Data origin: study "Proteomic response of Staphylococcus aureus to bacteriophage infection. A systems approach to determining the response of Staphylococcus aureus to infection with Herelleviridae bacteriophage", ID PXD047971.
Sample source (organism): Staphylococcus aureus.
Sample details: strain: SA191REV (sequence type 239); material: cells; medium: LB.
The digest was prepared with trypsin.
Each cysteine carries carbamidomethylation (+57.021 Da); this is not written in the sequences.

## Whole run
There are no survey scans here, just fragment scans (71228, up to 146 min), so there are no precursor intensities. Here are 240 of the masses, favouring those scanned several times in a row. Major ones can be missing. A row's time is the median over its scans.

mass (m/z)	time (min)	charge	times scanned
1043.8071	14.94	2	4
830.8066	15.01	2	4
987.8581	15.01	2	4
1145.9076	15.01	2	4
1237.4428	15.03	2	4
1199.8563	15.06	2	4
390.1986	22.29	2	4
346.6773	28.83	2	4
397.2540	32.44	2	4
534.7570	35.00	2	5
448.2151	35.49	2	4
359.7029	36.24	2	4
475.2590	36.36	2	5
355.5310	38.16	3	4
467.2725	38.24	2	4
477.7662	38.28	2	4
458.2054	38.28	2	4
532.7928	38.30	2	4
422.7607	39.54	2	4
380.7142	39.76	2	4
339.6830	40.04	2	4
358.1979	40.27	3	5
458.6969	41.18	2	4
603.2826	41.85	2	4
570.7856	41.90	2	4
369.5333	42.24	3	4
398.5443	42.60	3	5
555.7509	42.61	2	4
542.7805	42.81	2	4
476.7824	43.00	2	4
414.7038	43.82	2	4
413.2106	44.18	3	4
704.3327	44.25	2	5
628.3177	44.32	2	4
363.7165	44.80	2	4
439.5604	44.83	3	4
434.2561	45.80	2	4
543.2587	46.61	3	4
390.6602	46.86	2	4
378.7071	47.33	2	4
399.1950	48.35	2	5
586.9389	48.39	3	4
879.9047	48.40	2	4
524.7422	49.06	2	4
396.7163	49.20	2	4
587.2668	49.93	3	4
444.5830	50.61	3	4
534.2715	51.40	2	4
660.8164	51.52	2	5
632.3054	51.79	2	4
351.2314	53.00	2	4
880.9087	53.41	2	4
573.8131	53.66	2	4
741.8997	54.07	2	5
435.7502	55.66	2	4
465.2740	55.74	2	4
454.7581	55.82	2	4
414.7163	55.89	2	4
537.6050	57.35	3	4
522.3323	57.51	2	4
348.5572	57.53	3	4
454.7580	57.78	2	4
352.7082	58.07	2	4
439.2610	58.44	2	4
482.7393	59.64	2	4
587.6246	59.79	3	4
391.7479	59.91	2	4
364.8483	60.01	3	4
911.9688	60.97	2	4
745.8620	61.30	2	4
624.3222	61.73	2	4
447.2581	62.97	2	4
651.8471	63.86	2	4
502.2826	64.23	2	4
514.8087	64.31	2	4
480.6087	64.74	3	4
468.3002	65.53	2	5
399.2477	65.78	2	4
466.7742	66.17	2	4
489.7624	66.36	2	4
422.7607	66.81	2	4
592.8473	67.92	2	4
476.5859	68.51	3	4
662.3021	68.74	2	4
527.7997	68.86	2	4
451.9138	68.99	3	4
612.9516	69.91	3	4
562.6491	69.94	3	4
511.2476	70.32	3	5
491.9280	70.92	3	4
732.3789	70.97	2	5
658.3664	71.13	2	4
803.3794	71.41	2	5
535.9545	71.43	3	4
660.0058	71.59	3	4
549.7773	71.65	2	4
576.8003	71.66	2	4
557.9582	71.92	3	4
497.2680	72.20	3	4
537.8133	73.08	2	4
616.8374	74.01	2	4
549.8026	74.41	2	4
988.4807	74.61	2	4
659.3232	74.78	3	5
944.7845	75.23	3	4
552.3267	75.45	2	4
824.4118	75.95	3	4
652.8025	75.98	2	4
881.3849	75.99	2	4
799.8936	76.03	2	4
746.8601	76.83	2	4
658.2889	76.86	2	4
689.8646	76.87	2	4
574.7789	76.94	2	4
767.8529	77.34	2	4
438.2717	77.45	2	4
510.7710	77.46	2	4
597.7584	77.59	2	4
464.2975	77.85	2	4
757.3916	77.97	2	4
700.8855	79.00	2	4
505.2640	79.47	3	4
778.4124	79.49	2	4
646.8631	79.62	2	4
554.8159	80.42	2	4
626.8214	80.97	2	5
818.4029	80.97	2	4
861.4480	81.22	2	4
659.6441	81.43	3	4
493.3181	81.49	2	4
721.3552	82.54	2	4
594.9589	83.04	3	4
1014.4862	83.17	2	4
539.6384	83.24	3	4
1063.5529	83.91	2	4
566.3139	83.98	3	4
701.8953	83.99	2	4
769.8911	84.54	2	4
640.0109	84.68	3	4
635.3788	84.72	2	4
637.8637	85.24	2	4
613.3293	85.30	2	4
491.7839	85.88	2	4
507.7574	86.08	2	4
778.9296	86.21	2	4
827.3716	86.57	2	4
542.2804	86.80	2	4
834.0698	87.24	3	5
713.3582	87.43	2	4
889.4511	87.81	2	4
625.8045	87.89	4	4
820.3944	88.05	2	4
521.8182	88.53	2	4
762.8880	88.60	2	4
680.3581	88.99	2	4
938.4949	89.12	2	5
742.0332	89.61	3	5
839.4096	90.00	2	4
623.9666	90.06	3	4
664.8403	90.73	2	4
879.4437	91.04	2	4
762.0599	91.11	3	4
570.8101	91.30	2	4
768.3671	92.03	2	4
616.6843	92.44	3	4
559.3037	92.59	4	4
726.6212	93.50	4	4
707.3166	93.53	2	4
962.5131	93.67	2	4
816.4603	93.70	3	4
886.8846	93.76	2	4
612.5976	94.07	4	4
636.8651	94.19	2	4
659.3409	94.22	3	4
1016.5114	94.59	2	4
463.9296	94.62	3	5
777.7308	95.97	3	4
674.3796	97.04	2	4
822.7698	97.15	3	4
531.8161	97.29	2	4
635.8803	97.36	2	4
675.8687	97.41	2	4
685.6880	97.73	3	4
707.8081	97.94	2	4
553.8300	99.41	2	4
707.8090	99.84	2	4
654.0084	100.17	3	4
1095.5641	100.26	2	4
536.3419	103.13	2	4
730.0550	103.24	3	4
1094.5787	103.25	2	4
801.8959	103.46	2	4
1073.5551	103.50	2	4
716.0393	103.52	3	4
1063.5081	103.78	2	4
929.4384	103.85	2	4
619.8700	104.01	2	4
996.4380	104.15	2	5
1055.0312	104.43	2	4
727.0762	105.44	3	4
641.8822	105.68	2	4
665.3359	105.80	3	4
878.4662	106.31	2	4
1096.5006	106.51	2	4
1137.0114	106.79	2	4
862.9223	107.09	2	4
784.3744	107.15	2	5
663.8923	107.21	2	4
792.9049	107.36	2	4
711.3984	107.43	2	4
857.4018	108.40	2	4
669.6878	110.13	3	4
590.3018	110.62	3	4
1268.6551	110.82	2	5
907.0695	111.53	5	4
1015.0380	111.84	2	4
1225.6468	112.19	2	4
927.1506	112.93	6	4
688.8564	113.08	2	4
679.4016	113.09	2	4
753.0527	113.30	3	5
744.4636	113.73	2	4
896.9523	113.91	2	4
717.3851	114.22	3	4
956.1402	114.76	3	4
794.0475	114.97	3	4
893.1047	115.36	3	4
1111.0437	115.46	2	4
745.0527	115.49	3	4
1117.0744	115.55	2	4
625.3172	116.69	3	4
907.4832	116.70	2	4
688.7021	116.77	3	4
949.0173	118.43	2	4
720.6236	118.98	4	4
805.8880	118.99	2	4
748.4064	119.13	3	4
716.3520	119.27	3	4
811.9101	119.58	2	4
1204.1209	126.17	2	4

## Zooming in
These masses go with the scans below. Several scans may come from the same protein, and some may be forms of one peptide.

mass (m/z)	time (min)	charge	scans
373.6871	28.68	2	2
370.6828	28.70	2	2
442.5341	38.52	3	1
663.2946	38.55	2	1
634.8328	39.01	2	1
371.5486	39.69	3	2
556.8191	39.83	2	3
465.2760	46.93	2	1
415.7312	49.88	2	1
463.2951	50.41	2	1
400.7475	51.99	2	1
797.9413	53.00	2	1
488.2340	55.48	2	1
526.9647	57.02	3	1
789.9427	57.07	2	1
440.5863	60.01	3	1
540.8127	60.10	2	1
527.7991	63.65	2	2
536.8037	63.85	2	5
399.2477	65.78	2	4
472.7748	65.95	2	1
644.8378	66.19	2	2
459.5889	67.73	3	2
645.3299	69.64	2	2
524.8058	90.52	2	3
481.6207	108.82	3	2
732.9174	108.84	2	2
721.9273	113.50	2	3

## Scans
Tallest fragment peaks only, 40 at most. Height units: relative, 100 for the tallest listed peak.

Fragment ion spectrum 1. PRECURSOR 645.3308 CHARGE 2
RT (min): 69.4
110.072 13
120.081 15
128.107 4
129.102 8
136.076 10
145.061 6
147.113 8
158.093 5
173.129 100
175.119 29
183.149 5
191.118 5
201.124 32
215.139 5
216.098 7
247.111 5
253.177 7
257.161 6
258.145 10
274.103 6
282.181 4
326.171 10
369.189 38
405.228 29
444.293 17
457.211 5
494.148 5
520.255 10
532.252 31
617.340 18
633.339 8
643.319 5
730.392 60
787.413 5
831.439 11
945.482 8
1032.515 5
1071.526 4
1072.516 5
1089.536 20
Match: SLGSNTPIN[Deamidated]MVR
Match probability: 99%
Ion assignments: 145.061 internal GS, 158.093 y1-NH3, 173.129 a2, 175.119 y1, 201.124 b2, 216.098 internal NT, 257.161 y2-NH3, 258.145 b3, 326.171 internal PIN[Deamidated], 405.228 y3, 457.211 internal PIN[Deamidated]M, 520.255 y4, 633.339 y5, 730.392 y6, 831.439 y7, 945.482 y8, 1032.515 y9, 1071.526 y10-H2O, 1072.516 y10-NH3, 1089.536 y10

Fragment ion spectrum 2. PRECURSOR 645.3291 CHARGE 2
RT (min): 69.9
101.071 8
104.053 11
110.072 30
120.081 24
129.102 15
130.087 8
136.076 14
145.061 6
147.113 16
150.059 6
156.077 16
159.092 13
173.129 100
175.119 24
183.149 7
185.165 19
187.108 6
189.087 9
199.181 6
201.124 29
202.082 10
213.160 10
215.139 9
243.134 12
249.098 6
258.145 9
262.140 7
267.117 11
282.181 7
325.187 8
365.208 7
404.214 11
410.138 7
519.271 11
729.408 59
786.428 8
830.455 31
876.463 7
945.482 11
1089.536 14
Same precursor as scan 1. A modification may sit on another residue here, which would move the fragments between the two sites. Shared peaks include that scan's b2, b3, y1, y8 and y10.
Match: SLGSN[Deamidated]TPINMVR
Match probability: 99%
Ion assignments: 104.053 imm(M), 145.061 internal GS, 173.129 a2, 175.119 y1, 201.124 b2, 258.145 b3, 325.187 internal PIN, 365.208 y6^2+, 519.271 y4, 729.408 y6, 830.455 y7, 945.482 y8, 1089.536 y10

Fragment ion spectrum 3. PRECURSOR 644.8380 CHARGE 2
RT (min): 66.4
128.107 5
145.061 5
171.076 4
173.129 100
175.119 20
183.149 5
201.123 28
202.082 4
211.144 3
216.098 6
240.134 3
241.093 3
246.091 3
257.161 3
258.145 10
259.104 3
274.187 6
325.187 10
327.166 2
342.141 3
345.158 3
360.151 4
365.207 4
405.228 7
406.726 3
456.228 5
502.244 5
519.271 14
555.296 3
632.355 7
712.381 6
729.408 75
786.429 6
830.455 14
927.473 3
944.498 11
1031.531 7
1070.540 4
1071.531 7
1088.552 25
Compared with scan 2, this peptide measures about 0.98 Da lighter. Shared peaks include scan 2's b2, b3, y1, y4, y6, y6^2+ and y7. Shifted by that mass: that scan's y8 to 944.498, y10 to 1088.552.
Match: SLGSNTPINMVR
Match probability: 99%
Ion assignments: 145.061 internal GS, 173.129 a2, 175.119 y1, 183.149 internal PI-CO, 201.123 b2, 202.082 internal SN, 211.144 internal PI, 216.098 internal NT, 240.134 b3-H2O, 241.093 internal GSN-H2O, 246.091 internal NM, 257.161 y2-NH3, 258.145 b3, 259.104 internal GSN, 274.187 y2, 325.187 internal PIN, 327.166 b4-H2O, 345.158 internal NMV, 360.151 internal GSNT, 365.207 y6^2+, 405.228 y3, 406.726 y7-H2O^2+, 456.228 internal PINM, 502.244 y4-NH3, 519.271 y4, 555.296 internal PINMV, 632.355 y5, 712.381 y6-NH3, 729.408 y6, 830.455 y7, 927.473 y8-NH3, 944.498 y8, 1031.531 y9, 1070.540 y10-H2O, 1071.531 y10-NH3, 1088.552 y10

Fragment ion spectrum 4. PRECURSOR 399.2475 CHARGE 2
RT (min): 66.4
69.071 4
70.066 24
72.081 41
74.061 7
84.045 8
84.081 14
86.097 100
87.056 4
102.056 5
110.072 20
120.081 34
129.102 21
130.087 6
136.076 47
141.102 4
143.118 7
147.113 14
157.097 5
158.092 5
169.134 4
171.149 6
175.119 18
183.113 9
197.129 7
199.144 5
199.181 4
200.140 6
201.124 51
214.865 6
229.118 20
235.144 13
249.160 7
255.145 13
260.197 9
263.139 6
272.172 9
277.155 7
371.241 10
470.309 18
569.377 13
Match: DLVVVPR
Match probability: 99%
Ion assignments: 70.066 imm(P), 72.081 imm(V), 86.097 imm(L/I), 158.092 y1-NH3, 169.134 internal VP-CO, 171.149 internal VV-CO, 175.119 y1, 197.129 internal VP, 199.144 internal VV, 201.124 a2, 229.118 b2, 255.145 y2-NH3, 272.172 y2, 371.241 y3, 470.309 y4, 569.377 y5

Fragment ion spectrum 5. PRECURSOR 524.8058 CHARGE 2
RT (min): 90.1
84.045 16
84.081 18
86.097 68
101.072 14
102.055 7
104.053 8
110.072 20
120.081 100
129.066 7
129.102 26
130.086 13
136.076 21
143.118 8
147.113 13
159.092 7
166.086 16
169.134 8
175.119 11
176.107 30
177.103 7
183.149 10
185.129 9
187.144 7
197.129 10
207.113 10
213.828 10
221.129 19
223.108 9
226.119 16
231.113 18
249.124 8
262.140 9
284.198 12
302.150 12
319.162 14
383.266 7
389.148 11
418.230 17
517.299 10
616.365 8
Match: FTALVVVGDK
Match probability: 99%
Ion assignments: 84.081 imm(K-NH3), 86.097 imm(L/I), 120.081 imm(F), 129.102 y1-H2O, 130.086 y1-NH3, 147.113 y1, 185.129 internal AL, 221.129 a2, 231.113 b2-H2O, 249.124 b2, 262.140 y2, 284.198 internal ALV, 302.150 b3-H2O, 319.162 y3, 383.266 internal ALVV, 418.230 y4, 517.299 y5, 616.365 y6

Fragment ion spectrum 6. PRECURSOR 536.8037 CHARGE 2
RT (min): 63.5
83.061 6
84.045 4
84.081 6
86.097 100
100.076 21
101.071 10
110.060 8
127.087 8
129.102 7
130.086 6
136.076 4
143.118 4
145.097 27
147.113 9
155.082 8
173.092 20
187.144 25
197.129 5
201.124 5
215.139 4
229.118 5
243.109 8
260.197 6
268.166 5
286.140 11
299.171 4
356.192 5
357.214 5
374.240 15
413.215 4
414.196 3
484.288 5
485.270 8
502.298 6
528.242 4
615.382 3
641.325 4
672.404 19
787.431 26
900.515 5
Match: ATIDGLQNLK
Match probability: 99%
Ion assignments: 84.045 imm(Q-NH3), 84.081 imm(K-NH3), 86.097 imm(L/I), 101.071 imm(Q), 129.102 y1-H2O, 130.086 y1-NH3, 145.097 a2, 147.113 y1, 155.082 b2-H2O, 173.092 b2, 187.144 internal TI-CO, 197.129 internal TI-H2O, 201.124 internal ID-CO, 215.139 internal TI, 229.118 internal ID, 243.109 internal QN, 260.197 y2, 268.166 b3-H2O, 286.140 internal IDG, 299.171 internal GLQ, 356.192 internal LQN, 357.214 y3-NH3, 374.240 y3, 413.215 internal GLQN, 414.196 internal DGLQ, 484.288 y4-H2O, 485.270 y4-NH3, 502.298 y4, 615.382 y5, 672.404 y6, 787.431 y7, 900.515 y8

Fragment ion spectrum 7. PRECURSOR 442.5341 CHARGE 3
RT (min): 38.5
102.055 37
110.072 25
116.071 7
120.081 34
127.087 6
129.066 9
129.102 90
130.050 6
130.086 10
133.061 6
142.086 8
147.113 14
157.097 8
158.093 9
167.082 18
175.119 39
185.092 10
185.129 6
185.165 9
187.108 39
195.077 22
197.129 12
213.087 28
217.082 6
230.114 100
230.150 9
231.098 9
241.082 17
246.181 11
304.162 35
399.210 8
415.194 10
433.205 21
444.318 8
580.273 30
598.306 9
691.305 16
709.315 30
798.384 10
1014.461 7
Match: EEETKEFEER
Match probability: 99%
Ion assignments: 102.055 a1, 120.081 imm(F), 158.093 y1-NH3, 175.119 y1, 231.098 a2, 241.082 b2-H2O, 304.162 y2, 415.194 y3-H2O, 433.205 y3, 580.273 y4, 691.305 y5-H2O, 709.315 y5
Likely interfering peptide: DVPSEAEAQSHR, 3+, precursor 442.54. Ions: 399.210 y3, 598.306 y5, 798.384 y7, 1014.461 y9

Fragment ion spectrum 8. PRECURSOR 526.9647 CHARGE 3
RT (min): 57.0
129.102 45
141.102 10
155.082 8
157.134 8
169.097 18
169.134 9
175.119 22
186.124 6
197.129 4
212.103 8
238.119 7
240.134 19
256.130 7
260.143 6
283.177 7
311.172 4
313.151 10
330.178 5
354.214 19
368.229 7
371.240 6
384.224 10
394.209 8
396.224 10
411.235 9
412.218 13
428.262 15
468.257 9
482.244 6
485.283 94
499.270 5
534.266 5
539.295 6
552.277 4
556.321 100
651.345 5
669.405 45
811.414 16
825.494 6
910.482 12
Match: MKPAAPGTGVIAGGPVR
Match probability: 95%
Ion assignments: 141.102 internal PA-CO, 155.082 internal PG, 169.097 internal PA, 169.134 internal PV-CO, 175.119 y1, 186.124 y3^2+, 197.129 internal PV, 212.103 internal GGP, 238.119 internal PGT-H2O, 240.134 internal PAA, 256.130 internal PGT, 260.143 b2, 311.172 internal GGPV, 313.151 internal PGTG, 354.214 y3-NH3, 368.229 internal KPAA, 371.240 y3, 394.209 internal PAAPG, 411.235 y4-NH3, 412.218 internal PGTGV, 428.262 y4, 468.257 y5-NH3, 482.244 b5-NH3, 485.283 y5, 499.270 b5, 539.295 y6-NH3, 556.321 y6, 669.405 y7, 811.414 b9, 825.494 y9, 910.482 b10

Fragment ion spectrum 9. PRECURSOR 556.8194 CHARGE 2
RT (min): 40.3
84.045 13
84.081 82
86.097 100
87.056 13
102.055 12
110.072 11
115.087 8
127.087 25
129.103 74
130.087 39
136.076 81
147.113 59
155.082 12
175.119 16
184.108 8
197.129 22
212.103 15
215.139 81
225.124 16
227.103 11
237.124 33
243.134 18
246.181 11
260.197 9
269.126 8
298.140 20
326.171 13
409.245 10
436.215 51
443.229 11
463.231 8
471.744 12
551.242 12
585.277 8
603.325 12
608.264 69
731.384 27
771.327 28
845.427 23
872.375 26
Match: KAQEVPEAIK
Match probability: 40%
Alternatives: anything else - 60%
Ion assignments: 84.045 imm(E-H2O), 84.081 imm(K-NH3), 86.097 imm(L/I), 102.055 imm(E), 129.103 y1-H2O, 130.087 y1-NH3, 147.113 y1, 260.197 y2

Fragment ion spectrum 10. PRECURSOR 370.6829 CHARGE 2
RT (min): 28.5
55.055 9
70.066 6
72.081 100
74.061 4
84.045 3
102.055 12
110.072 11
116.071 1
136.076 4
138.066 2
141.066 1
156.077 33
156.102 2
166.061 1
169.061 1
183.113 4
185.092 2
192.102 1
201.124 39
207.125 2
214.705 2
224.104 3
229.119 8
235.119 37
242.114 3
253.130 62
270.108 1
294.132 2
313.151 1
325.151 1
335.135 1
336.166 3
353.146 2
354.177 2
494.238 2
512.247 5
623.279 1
Match: VEGTTPH
Match probability: 95%
Ion assignments: 70.066 imm(P), 72.081 imm(V), 74.061 imm(T), 84.045 imm(E-H2O), 102.055 imm(E), 110.072 imm(H), 138.066 y1-H2O, 156.077 y1, 201.124 a2, 229.119 b2, 235.119 y2-H2O, 253.130 y2, 336.166 y3-H2O, 354.177 y3, 494.238 y5-H2O, 512.247 y5, 623.279 y6-H2O

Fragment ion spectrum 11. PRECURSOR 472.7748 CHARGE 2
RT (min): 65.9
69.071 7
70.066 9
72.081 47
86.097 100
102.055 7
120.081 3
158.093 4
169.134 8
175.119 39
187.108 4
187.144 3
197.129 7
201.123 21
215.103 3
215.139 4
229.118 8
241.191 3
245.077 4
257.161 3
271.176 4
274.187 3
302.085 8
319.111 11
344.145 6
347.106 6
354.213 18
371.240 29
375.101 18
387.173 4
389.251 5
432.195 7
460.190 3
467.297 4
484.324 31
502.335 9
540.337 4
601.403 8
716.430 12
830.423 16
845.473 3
Match: VEDVLTIR
Match probability: 99%
Ion assignments: 72.081 imm(V), 86.097 imm(L/I), 102.055 imm(E), 158.093 y1-NH3, 175.119 y1, 187.108 internal DV-CO, 187.144 internal LT-CO, 197.129 internal LT-H2O, 201.123 a2, 215.103 internal DV, 215.139 internal LT, 229.118 b2, 245.077 internal ED, 271.176 y2-NH3, 344.145 b3, 371.240 y3-H2O, 389.251 y3, 484.324 y4-H2O, 502.335 y4, 601.403 y5, 716.430 y6, 845.473 y7

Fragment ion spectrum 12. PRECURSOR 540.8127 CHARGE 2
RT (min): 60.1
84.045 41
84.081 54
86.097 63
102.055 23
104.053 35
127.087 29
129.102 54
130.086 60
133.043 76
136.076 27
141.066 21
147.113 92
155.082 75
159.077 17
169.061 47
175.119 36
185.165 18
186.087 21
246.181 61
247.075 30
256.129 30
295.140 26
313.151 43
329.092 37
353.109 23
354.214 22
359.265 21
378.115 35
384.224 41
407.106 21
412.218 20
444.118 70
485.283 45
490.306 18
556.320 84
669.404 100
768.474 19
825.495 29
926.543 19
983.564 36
Relative to scan 8, this peptide measures about 498.26 Da lighter. Recurring here: that scan's y1, y5, y6, y7 and y9. Shifted by that mass: scan 8's b9 to 313.151 (b4 here), b10 to 412.218 (b5 here).
Match: PGTGVIAGGPVR
Match probability: 99%
Ion assignments: 86.097 imm(L/I), 127.087 a2, 141.066 internal GT-H2O, 155.082 b2, 159.077 internal GT, 175.119 y1, 186.087 internal AGG, 256.129 b3, 295.140 b4-H2O, 313.151 b4, 354.214 y3-NH3, 384.224 a5, 412.218 b5, 485.283 y5, 556.320 y6, 669.404 y7, 768.474 y8, 825.495 y9, 926.543 y10, 983.564 y11

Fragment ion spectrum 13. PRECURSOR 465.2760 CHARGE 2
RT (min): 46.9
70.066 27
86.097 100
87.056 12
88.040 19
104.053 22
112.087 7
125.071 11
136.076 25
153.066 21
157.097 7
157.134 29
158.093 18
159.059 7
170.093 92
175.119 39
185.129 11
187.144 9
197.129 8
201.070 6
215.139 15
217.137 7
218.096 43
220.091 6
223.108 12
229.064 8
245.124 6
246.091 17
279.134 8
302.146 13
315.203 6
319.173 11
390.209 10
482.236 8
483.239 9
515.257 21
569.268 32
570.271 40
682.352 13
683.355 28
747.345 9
Match: ITINGNVAK
Match probability: 60%
Alternatives: anything else - 40%
Ion assignments: 86.097 imm(L/I), 87.056 imm(N), 187.144 a2, 197.129 b2-H2O, 215.139 b2

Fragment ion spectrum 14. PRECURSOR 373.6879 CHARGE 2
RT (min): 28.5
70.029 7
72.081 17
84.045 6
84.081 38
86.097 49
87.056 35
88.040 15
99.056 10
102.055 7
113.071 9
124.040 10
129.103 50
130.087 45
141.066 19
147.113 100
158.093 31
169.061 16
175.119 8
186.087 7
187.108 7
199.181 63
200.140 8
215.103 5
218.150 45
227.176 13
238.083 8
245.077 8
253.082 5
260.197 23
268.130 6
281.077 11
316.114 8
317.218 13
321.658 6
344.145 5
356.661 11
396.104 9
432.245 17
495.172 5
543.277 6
Match: NAEDVAK
Match probability: 99%
Ion assignments: 72.081 imm(V), 84.045 imm(E-H2O), 84.081 imm(K-NH3), 87.056 a1, 88.040 imm(D), 102.055 imm(E), 129.103 y1-H2O, 130.087 y1-NH3, 147.113 y1, 158.093 a2, 169.061 b2-NH3, 186.087 b2, 187.108 internal DV-CO, 200.140 y2-H2O, 215.103 internal DV, 218.150 y2, 245.077 internal ED, 316.114 internal AED, 317.218 y3, 344.145 internal EDV, 432.245 y4, 543.277 y5-H2O

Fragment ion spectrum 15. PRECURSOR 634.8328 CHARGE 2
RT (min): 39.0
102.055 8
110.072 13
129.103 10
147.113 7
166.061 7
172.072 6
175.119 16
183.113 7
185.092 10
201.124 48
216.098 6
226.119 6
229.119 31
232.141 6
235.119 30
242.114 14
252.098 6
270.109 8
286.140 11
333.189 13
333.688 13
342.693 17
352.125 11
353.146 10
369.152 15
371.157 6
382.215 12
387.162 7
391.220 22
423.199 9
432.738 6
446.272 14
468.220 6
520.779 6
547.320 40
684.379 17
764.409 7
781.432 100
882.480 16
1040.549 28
Compared with scan 10, this peptide measures about 528.30 Da heavier. Shared peaks include scan 10's b2. Shifted by that mass: that scan's y1 to 684.379 (y6 here), y2 to 781.432 (y7 here), y3 to 882.480 (y8 here), y5 to 1040.549 (y10 here).
Match: VEGTTPHTITGR
Match probability: 99%
Ion assignments: 102.055 imm(E), 110.072 imm(H), 175.119 y1, 201.124 a2, 229.119 b2, 232.141 y2, 235.119 internal PH, 286.140 b3, 333.189 y3, 333.688 y6-H2O^2+, 342.693 y6^2+, 382.215 y7-H2O^2+, 391.220 y7^2+, 432.738 y8-H2O^2+, 446.272 y4, 520.779 y10^2+, 547.320 y5, 684.379 y6, 764.409 y7-NH3, 781.432 y7, 882.480 y8, 1040.549 y10

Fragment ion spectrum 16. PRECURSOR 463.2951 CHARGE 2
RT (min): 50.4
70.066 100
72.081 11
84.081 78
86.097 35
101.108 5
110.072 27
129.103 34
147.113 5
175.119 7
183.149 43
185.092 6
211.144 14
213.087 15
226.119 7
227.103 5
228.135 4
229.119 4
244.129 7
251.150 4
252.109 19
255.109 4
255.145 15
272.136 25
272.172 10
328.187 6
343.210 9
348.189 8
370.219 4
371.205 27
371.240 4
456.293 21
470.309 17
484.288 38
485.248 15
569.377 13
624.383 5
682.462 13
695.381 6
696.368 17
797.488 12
Compared with scan 4, this peptide measures about 128.10 Da heavier. Shared peaks include that scan's y1, y2, y3, y4 and y5.
Match: KDLVVVPR
Match probability: 99%
Ion assignments: 70.066 imm(P), 72.081 imm(V), 84.081 imm(K-NH3), 86.097 imm(L/I), 101.108 a1, 175.119 y1, 226.119 b2-H2O, 227.103 b2-NH3, 244.129 b2, 255.145 y2-NH3, 272.172 y2, 328.187 internal DLV, 371.240 y3, 470.309 y4, 569.377 y5, 682.462 y6, 797.488 y7
Likely interfering peptide: RDVLPDPIHNSK, 3+, precursor 464.25. Ions: 147.113 y1, 272.136 b2, 348.189 y3, 371.205 b3, 484.288 b4, 485.248 y4, 695.381 y6, 696.368 b6

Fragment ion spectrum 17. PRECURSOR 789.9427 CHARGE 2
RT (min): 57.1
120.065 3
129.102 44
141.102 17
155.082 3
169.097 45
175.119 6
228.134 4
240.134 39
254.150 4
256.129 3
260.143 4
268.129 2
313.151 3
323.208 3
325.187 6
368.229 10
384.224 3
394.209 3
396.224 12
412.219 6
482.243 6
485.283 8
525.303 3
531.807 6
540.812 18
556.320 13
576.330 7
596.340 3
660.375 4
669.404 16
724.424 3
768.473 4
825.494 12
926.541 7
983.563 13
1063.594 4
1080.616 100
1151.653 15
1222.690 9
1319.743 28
The same neutral mass as scan 8, at another charge and at about the same time. The peaks in common include scan 8's b2, y1, y5, y6, y7 and y9.
Match: MKPAAPGTGVIAGGPVR
Match probability: 99%
Ion assignments: 141.102 internal PA-CO, 155.082 internal PG, 169.097 internal PA, 175.119 y1, 240.134 internal PAA, 254.150 internal GPV, 256.129 internal PGT, 260.143 b2, 313.151 internal PGTG, 368.229 internal KPAA, 394.209 internal PAAPG, 412.219 internal PGTGV, 482.243 b5-NH3, 485.283 y5, 525.303 internal PGTGVI, 531.807 y12-H2O^2+, 540.812 y12^2+, 556.320 y6, 576.330 y13^2+, 660.375 y15^2+, 669.404 y7, 724.424 y16^2+, 768.473 y8, 825.494 y9, 926.541 y10, 983.563 y11, 1063.594 y12-NH3, 1080.616 y12, 1151.653 y13, 1222.690 y14, 1319.743 y15

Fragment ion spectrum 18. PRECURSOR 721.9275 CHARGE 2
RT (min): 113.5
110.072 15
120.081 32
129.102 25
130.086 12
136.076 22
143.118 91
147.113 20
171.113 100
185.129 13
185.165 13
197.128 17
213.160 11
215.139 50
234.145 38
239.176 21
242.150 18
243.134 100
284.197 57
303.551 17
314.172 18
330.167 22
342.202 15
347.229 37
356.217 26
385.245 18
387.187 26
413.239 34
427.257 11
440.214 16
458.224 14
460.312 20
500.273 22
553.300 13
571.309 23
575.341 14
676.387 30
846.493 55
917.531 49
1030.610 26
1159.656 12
Match: AVLELAGITDILSK
Match probability: 99%
Ion assignments: 129.102 y1-H2O, 130.086 y1-NH3, 143.118 a2, 147.113 y1, 171.113 b2, 185.129 internal LA, 185.165 internal VL-CO, 197.128 internal IT-H2O, 213.160 internal VL, 215.139 internal IT, 234.145 y2, 242.150 internal LAG, 243.134 internal LE, 284.197 b3, 314.172 internal ELA, 330.167 internal ITD, 342.202 internal VLE, 347.229 y3, 356.217 internal LEL, 385.245 a4, 387.187 internal GITD, 413.239 b4, 427.257 internal LELA, 460.312 y4, 575.341 y5, 676.387 y6, 846.493 y8, 917.531 y9, 1030.610 y10, 1159.656 y11

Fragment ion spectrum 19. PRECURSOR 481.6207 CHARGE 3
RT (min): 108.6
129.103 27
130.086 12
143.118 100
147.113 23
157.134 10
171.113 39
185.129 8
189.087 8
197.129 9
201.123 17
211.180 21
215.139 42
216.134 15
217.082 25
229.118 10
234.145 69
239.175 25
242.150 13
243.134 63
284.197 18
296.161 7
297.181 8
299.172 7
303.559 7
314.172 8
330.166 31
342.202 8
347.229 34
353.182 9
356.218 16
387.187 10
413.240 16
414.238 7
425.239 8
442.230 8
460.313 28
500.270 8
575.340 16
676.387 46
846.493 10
The same neutral mass as scan 18, in a different charge state, but 5 min earlier. Shared peaks include scan 18's b4, y1, y2, y3, y4, y5, y6 and y8.
Match: AVLELAGITDILSK
Match probability: 99%
Ion assignments: 129.103 y1-H2O, 130.086 y1-NH3, 143.118 a2, 147.113 y1, 157.134 internal LA-CO, 171.113 b2, 185.129 internal LA, 189.087 internal TD-CO, 197.129 internal IT-H2O, 201.123 internal LS, 215.139 internal IT, 216.134 y2-H2O, 217.082 internal TD, 229.118 internal DI, 234.145 y2, 242.150 internal LAG, 243.134 internal LE, 284.197 b3, 296.161 internal ELA-H2O, 314.172 internal ELA, 330.166 internal ITD, 342.202 internal VLE, 347.229 y3, 356.218 internal LEL, 387.187 internal GITD, 413.240 b4, 460.313 y4, 575.340 y5, 676.387 y6, 846.493 y8

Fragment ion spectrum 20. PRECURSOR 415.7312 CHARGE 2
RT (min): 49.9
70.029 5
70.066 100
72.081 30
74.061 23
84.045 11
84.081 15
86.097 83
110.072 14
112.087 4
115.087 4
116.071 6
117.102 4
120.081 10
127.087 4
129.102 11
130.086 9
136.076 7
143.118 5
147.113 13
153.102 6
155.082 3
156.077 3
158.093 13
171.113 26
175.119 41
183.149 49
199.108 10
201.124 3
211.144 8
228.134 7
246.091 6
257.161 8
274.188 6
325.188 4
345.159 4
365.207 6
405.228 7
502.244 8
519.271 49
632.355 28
Against scan 3, this peptide measures about 458.21 Da lighter. Shared peaks include scan 3's y1, y2, y3, y4, y5 and y6^2+.
Match: TPINMVR
Match probability: 99%
Ion assignments: 70.066 imm(P), 72.081 imm(V), 74.061 a1, 86.097 imm(L/I), 112.087 imm(R-NH3), 158.093 y1-NH3, 171.113 a2, 175.119 y1, 183.149 internal PI-CO, 199.108 b2, 211.144 internal PI, 228.134 internal IN, 246.091 internal NM, 257.161 y2-NH3, 274.188 y2, 325.188 internal PIN, 345.159 internal NMV, 365.207 y6^2+, 405.228 y3, 502.244 y4-NH3, 519.271 y4, 632.355 y5

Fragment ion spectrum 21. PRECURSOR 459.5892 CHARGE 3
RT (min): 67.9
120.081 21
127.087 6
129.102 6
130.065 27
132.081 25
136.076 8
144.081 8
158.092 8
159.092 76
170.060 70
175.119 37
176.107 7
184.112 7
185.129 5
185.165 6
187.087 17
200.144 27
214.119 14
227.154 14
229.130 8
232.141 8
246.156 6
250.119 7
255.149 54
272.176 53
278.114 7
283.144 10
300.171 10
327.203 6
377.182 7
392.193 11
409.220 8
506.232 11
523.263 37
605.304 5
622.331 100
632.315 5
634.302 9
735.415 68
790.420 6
Match: no reliable match

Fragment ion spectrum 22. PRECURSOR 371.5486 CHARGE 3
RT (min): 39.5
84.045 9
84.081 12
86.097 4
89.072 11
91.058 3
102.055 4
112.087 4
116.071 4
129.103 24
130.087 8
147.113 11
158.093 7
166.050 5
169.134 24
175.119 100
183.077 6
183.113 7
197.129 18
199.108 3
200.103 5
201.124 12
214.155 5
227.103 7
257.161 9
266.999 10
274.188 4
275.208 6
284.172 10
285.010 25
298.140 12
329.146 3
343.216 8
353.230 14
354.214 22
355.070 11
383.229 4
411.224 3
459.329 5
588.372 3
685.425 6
Match: AQEVPEAIKK
Match probability: 90%
Ion assignments: 84.045 imm(E-H2O), 84.081 imm(K-NH3), 86.097 imm(L/I), 102.055 imm(E), 129.103 y1-H2O, 130.087 y1-NH3, 147.113 y1, 183.077 b2-NH3, 200.103 b2, 275.208 y2, 329.146 b3, 343.216 y6^2+, 459.329 y4, 588.372 y5, 685.425 y6

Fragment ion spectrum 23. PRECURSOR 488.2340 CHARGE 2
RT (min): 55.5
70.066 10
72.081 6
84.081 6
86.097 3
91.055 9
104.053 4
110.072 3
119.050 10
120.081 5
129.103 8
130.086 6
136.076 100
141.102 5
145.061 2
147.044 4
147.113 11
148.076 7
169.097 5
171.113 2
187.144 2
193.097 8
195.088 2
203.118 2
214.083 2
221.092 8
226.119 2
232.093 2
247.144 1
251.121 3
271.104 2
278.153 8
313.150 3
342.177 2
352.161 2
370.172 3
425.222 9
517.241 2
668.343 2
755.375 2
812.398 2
Match: YGSGSVFMK
Match probability: 99%
Ion assignments: 72.081 imm(V), 84.081 imm(K-NH3), 104.053 imm(M), 120.081 imm(F), 129.103 y1-H2O, 130.086 y1-NH3, 136.076 imm(Y), 145.061 internal GS, 147.113 y1, 193.097 a2, 214.083 internal SGS-H2O, 221.092 b2, 232.093 internal SGS, 247.144 internal VF, 278.153 y2, 425.222 y3, 668.343 y6, 755.375 y7, 812.398 y8

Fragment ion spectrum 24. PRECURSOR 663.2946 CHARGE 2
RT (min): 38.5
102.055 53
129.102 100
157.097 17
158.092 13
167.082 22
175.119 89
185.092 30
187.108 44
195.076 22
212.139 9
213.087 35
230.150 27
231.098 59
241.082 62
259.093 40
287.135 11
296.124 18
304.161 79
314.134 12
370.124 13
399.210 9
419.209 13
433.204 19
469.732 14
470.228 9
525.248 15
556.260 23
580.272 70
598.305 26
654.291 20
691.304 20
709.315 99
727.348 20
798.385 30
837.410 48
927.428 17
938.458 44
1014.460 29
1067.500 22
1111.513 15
Same neutral mass as scan 7, in a different charge state and at about the same time. The peaks in common include that scan's y1, y2, y3, y4 and y5.
Match: EEETKEFEER
Match probability: 99%
Ion assignments: 102.055 a1, 158.092 y1-NH3, 175.119 y1, 212.139 internal TK-H2O, 230.150 internal TK, 231.098 a2, 241.082 b2-H2O, 259.093 b2, 287.135 y2-NH3, 304.161 y2, 370.124 b3-H2O, 419.209 y6^2+, 433.204 y3, 469.732 y7^2+, 525.248 y8-H2O^2+, 580.272 y4, 654.291 precursor-H2O^2+, 691.304 y5-H2O, 709.315 y5, 837.410 y6, 938.458 y7, 1067.500 y8
Likely interfering peptide: DVPSEAEAQSHR, 2+, precursor 663.31. Ions: 399.210 y3, 598.305 y5, 727.348 y6, 798.385 y7, 927.428 y8, 1014.460 y9, 1111.513 y10

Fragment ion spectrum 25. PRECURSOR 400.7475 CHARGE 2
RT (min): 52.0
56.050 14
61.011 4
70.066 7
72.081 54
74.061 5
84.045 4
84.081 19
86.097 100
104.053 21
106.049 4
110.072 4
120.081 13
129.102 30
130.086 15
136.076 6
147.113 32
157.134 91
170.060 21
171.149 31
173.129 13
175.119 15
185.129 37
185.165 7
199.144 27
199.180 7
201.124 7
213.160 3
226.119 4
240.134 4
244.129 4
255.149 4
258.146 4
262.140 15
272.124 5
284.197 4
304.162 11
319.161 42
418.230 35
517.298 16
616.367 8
Against scan 5, the neutral mass is about 248.12 Da lighter. Shared peaks include scan 5's y1, y2, y3, y4, y5 and y6.
Match: ALVVVGDK
Match probability: 99%
Ion assignments: 72.081 imm(V), 84.081 imm(K-NH3), 86.097 imm(L/I), 129.102 y1-H2O, 130.086 y1-NH3, 147.113 y1, 157.134 a2, 171.149 internal VV-CO, 185.129 b2, 185.165 internal LV-CO, 199.144 internal VV, 213.160 internal LV, 244.129 y2-H2O, 262.140 y2, 272.124 internal VGD, 284.197 b3, 319.161 y3, 418.230 y4, 517.298 y5, 616.367 y6

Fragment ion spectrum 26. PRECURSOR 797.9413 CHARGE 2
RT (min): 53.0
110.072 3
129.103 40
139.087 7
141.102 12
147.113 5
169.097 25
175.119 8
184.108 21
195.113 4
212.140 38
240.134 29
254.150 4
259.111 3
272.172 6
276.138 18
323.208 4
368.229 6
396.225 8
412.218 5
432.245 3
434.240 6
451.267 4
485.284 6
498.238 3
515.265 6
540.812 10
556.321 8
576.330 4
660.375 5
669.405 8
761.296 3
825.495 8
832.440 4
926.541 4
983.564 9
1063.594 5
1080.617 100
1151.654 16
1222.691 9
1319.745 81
Against scan 8, this peptide measures about 16.00 Da heavier. The peaks in common include scan 8's y1, y5, y6, y7 and y9. Moved by the same mass: scan 8's b2 to 276.138, b5 to 515.265.
Match: M[Oxidation]KPAAPGTGVIAGGPVR
Match probability: 99%
Ion assignments: 141.102 internal PA-CO, 169.097 internal PA, 175.119 y1, 212.140 b2-CH4SO, 240.134 internal PAA, 254.150 internal GPV, 259.111 b2-NH3, 276.138 b2, 368.229 internal KPAA, 412.218 internal PGTGV, 451.267 b5-CH4SO, 485.284 y5, 498.238 b5-NH3, 515.265 b5, 540.812 y12^2+, 556.321 y6, 576.330 y13^2+, 660.375 y15^2+, 669.405 y7, 825.495 y9, 926.541 y10, 983.564 y11, 1063.594 y12-NH3, 1080.617 y12, 1151.654 y13, 1222.691 y14, 1319.745 y15

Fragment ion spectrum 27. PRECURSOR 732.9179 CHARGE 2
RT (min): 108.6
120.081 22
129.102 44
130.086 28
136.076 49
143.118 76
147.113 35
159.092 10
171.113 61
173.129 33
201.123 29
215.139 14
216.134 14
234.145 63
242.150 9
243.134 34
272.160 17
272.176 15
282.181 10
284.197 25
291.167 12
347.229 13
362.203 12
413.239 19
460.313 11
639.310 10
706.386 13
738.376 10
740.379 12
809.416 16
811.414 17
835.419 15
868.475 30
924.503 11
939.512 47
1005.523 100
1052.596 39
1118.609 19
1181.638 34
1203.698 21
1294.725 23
Compared with scan 18, this peptide measures about 21.98 Da heavier. The peaks in common include scan 18's b2, b3, b4, y1, y2, y3 and y4. Moved by the same mass: scan 18's y8 to 868.475, y9 to 939.512, y10 to 1052.596, y11 to 1181.638.
Match: AVLELAGITDILSK and a sodium ion in place of a proton (+21.982 Da), position not fixed by the fragments
Match probability: 90%
Ion assignments: 129.102 y1-H2O, 130.086 y1-NH3, 143.118 a2, 147.113 y1, 171.113 b2, 173.129 internal LS-CO, 201.123 internal LS, 215.139 internal IT, 216.134 y2-H2O, 234.145 y2, 242.150 internal LAG, 243.134 internal LE, 272.160 internal GIT, 284.197 b3, 347.229 y3, 413.239 b4, 460.313 y4, 868.475 y8, 939.512 y9, 1005.523 b10, 1052.596 y10, 1118.609 b11, 1181.638 y11, 1294.725 y12

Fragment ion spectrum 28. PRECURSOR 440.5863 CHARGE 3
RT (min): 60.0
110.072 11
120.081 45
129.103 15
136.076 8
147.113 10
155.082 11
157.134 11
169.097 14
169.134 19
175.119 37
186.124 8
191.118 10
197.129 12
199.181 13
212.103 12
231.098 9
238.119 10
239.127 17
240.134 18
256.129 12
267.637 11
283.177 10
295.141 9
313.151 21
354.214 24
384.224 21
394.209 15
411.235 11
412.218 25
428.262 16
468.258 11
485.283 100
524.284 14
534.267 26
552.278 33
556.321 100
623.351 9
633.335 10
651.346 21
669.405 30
Compared with scan 12, the neutral mass is about 239.13 Da heavier. Shared peaks include that scan's y1, y5, y6 and y7. Shifted by that mass: scan 12's b2 to 394.209 (b5 here), b4 to 552.278 (b7 here), b5 to 651.346 (b8 here).
Match: PAAPGTGVIAGGPVR
Match probability: 99%
Ion assignments: 155.082 internal PG, 169.097 b2, 169.134 internal PV-CO, 175.119 y1, 186.124 y3^2+, 197.129 internal PV, 212.103 internal GGP, 238.119 internal PGT-H2O, 240.134 b3, 256.129 internal PGT, 313.151 internal PGTG, 354.214 y3-NH3, 394.209 b5, 411.235 y4-NH3, 412.218 internal PGTGV, 428.262 y4, 468.258 y5-NH3, 485.283 y5, 524.284 a7, 534.267 b7-H2O, 552.278 b7, 556.321 y6, 623.351 a8, 633.335 b8-H2O, 651.346 b8, 669.405 y7

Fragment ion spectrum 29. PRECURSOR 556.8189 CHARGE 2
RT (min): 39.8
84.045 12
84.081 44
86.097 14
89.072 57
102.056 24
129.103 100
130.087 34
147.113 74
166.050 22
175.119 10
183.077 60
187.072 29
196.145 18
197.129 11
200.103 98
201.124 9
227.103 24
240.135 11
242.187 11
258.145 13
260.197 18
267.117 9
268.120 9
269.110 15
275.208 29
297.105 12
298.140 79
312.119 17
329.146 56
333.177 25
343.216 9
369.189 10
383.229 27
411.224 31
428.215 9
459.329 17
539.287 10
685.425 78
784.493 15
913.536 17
The same neutral mass as scan 22, in a different charge state and at about the same time. The peaks in common include scan 22's b2, b3, y1, y2, y4, y6 and y6^2+.
Match: AQEVPEAIKK
Match probability: 99%
Ion assignments: 84.045 imm(E-H2O), 84.081 imm(K-NH3), 86.097 imm(L/I), 102.056 imm(E), 129.103 y1-H2O, 130.087 y1-NH3, 147.113 y1, 183.077 b2-NH3, 197.129 internal VP, 200.103 b2, 227.103 internal PE, 242.187 internal IK, 275.208 y2, 298.140 internal PEA, 312.119 b3-NH3, 329.146 b3, 343.216 y6^2+, 411.224 internal PEAI, 428.215 b4, 459.329 y4, 685.425 y6, 784.493 y7, 913.536 y8

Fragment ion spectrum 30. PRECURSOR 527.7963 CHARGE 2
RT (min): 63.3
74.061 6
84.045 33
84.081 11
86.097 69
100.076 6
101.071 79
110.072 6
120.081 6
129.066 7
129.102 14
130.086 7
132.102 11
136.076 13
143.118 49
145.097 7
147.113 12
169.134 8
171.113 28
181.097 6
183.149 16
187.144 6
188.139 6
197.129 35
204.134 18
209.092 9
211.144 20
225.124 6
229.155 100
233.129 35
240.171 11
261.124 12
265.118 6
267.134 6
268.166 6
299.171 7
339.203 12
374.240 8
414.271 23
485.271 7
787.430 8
Match: AT[Dehydrated]IDGLQNLK
Match probability: 35%
Alternatives: anything else - 65%
Ion assignments: 84.045 imm(Q-NH3), 84.081 imm(K-NH3), 86.097 imm(L/I), 101.071 imm(Q), 129.102 y1-H2O, 130.086 y1-NH3, 147.113 y1, 240.171 a3, 268.166 b3, 374.240 y3, 485.271 y4-NH3, 787.430 y7

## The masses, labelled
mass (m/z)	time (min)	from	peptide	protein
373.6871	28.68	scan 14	NAEDVAK	rpsE
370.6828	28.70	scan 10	VEGTTPH	rpsE
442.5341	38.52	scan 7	EEETKEFEER	rpsE
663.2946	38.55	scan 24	EEETKEFEER	rpsE
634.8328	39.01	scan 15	VEGTTPHTITGR	rpsE
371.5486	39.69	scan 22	AQEVPEAIKK	rpsE
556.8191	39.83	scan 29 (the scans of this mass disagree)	AQEVPEAIKK	rpsE
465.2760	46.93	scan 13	ITINGNVAK (uncertain)	hslR, if the peptide is right
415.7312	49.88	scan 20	TPINMVR	rpsE
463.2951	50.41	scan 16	KDLVVVPR	rpsE
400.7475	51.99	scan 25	ALVVVGDK	rpsE
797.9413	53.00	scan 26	M[Oxidation]KPAAPGTGVIAGGPVR	rpsE
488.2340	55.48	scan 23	YGSGSVFMK	rpsE
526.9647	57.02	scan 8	MKPAAPGTGVIAGGPVR	rpsE
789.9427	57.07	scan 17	MKPAAPGTGVIAGGPVR	rpsE
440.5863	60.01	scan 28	PAAPGTGVIAGGPVR	rpsE
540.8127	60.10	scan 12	PGTGVIAGGPVR	rpsE
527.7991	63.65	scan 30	AT[Dehydrated]IDGLQNLK (only a guess)	rpsE, if the peptide is right
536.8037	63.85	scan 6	ATIDGLQNLK	rpsE
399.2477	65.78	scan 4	DLVVVPR	rpsE
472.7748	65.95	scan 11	VEDVLTIR	hslR
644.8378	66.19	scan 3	SLGSNTPINMVR	rpsE
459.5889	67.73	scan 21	no label	-
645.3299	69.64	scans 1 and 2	SLGSNTPIN[Deamidated]MVR	rpsE
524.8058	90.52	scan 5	FTALVVVGDK	rpsE
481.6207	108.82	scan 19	AVLELAGITDILSK	rpsE
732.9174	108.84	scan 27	AVLELAGITDILSK, carrying a sodium ion in place of a proton (+21.982 Da) at an undetermined site	rpsE
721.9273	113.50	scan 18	AVLELAGITDILSK	rpsE

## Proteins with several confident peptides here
- Scans 1, 2, 3, 4, 5, 6, 7, 8, 10, 12, 14, 15, 16, 17, 18, 19, 20, 22, 23, 24, 25, 26, 27, 28 and 29: 17 peptides of Small ribosomal subunit protein uS5 (rpsE, P66578). These scans cover residues 5-14, 33-42, 53-62 and 69-155 of its 166 residues. Scans 9 and 30 may belong here too.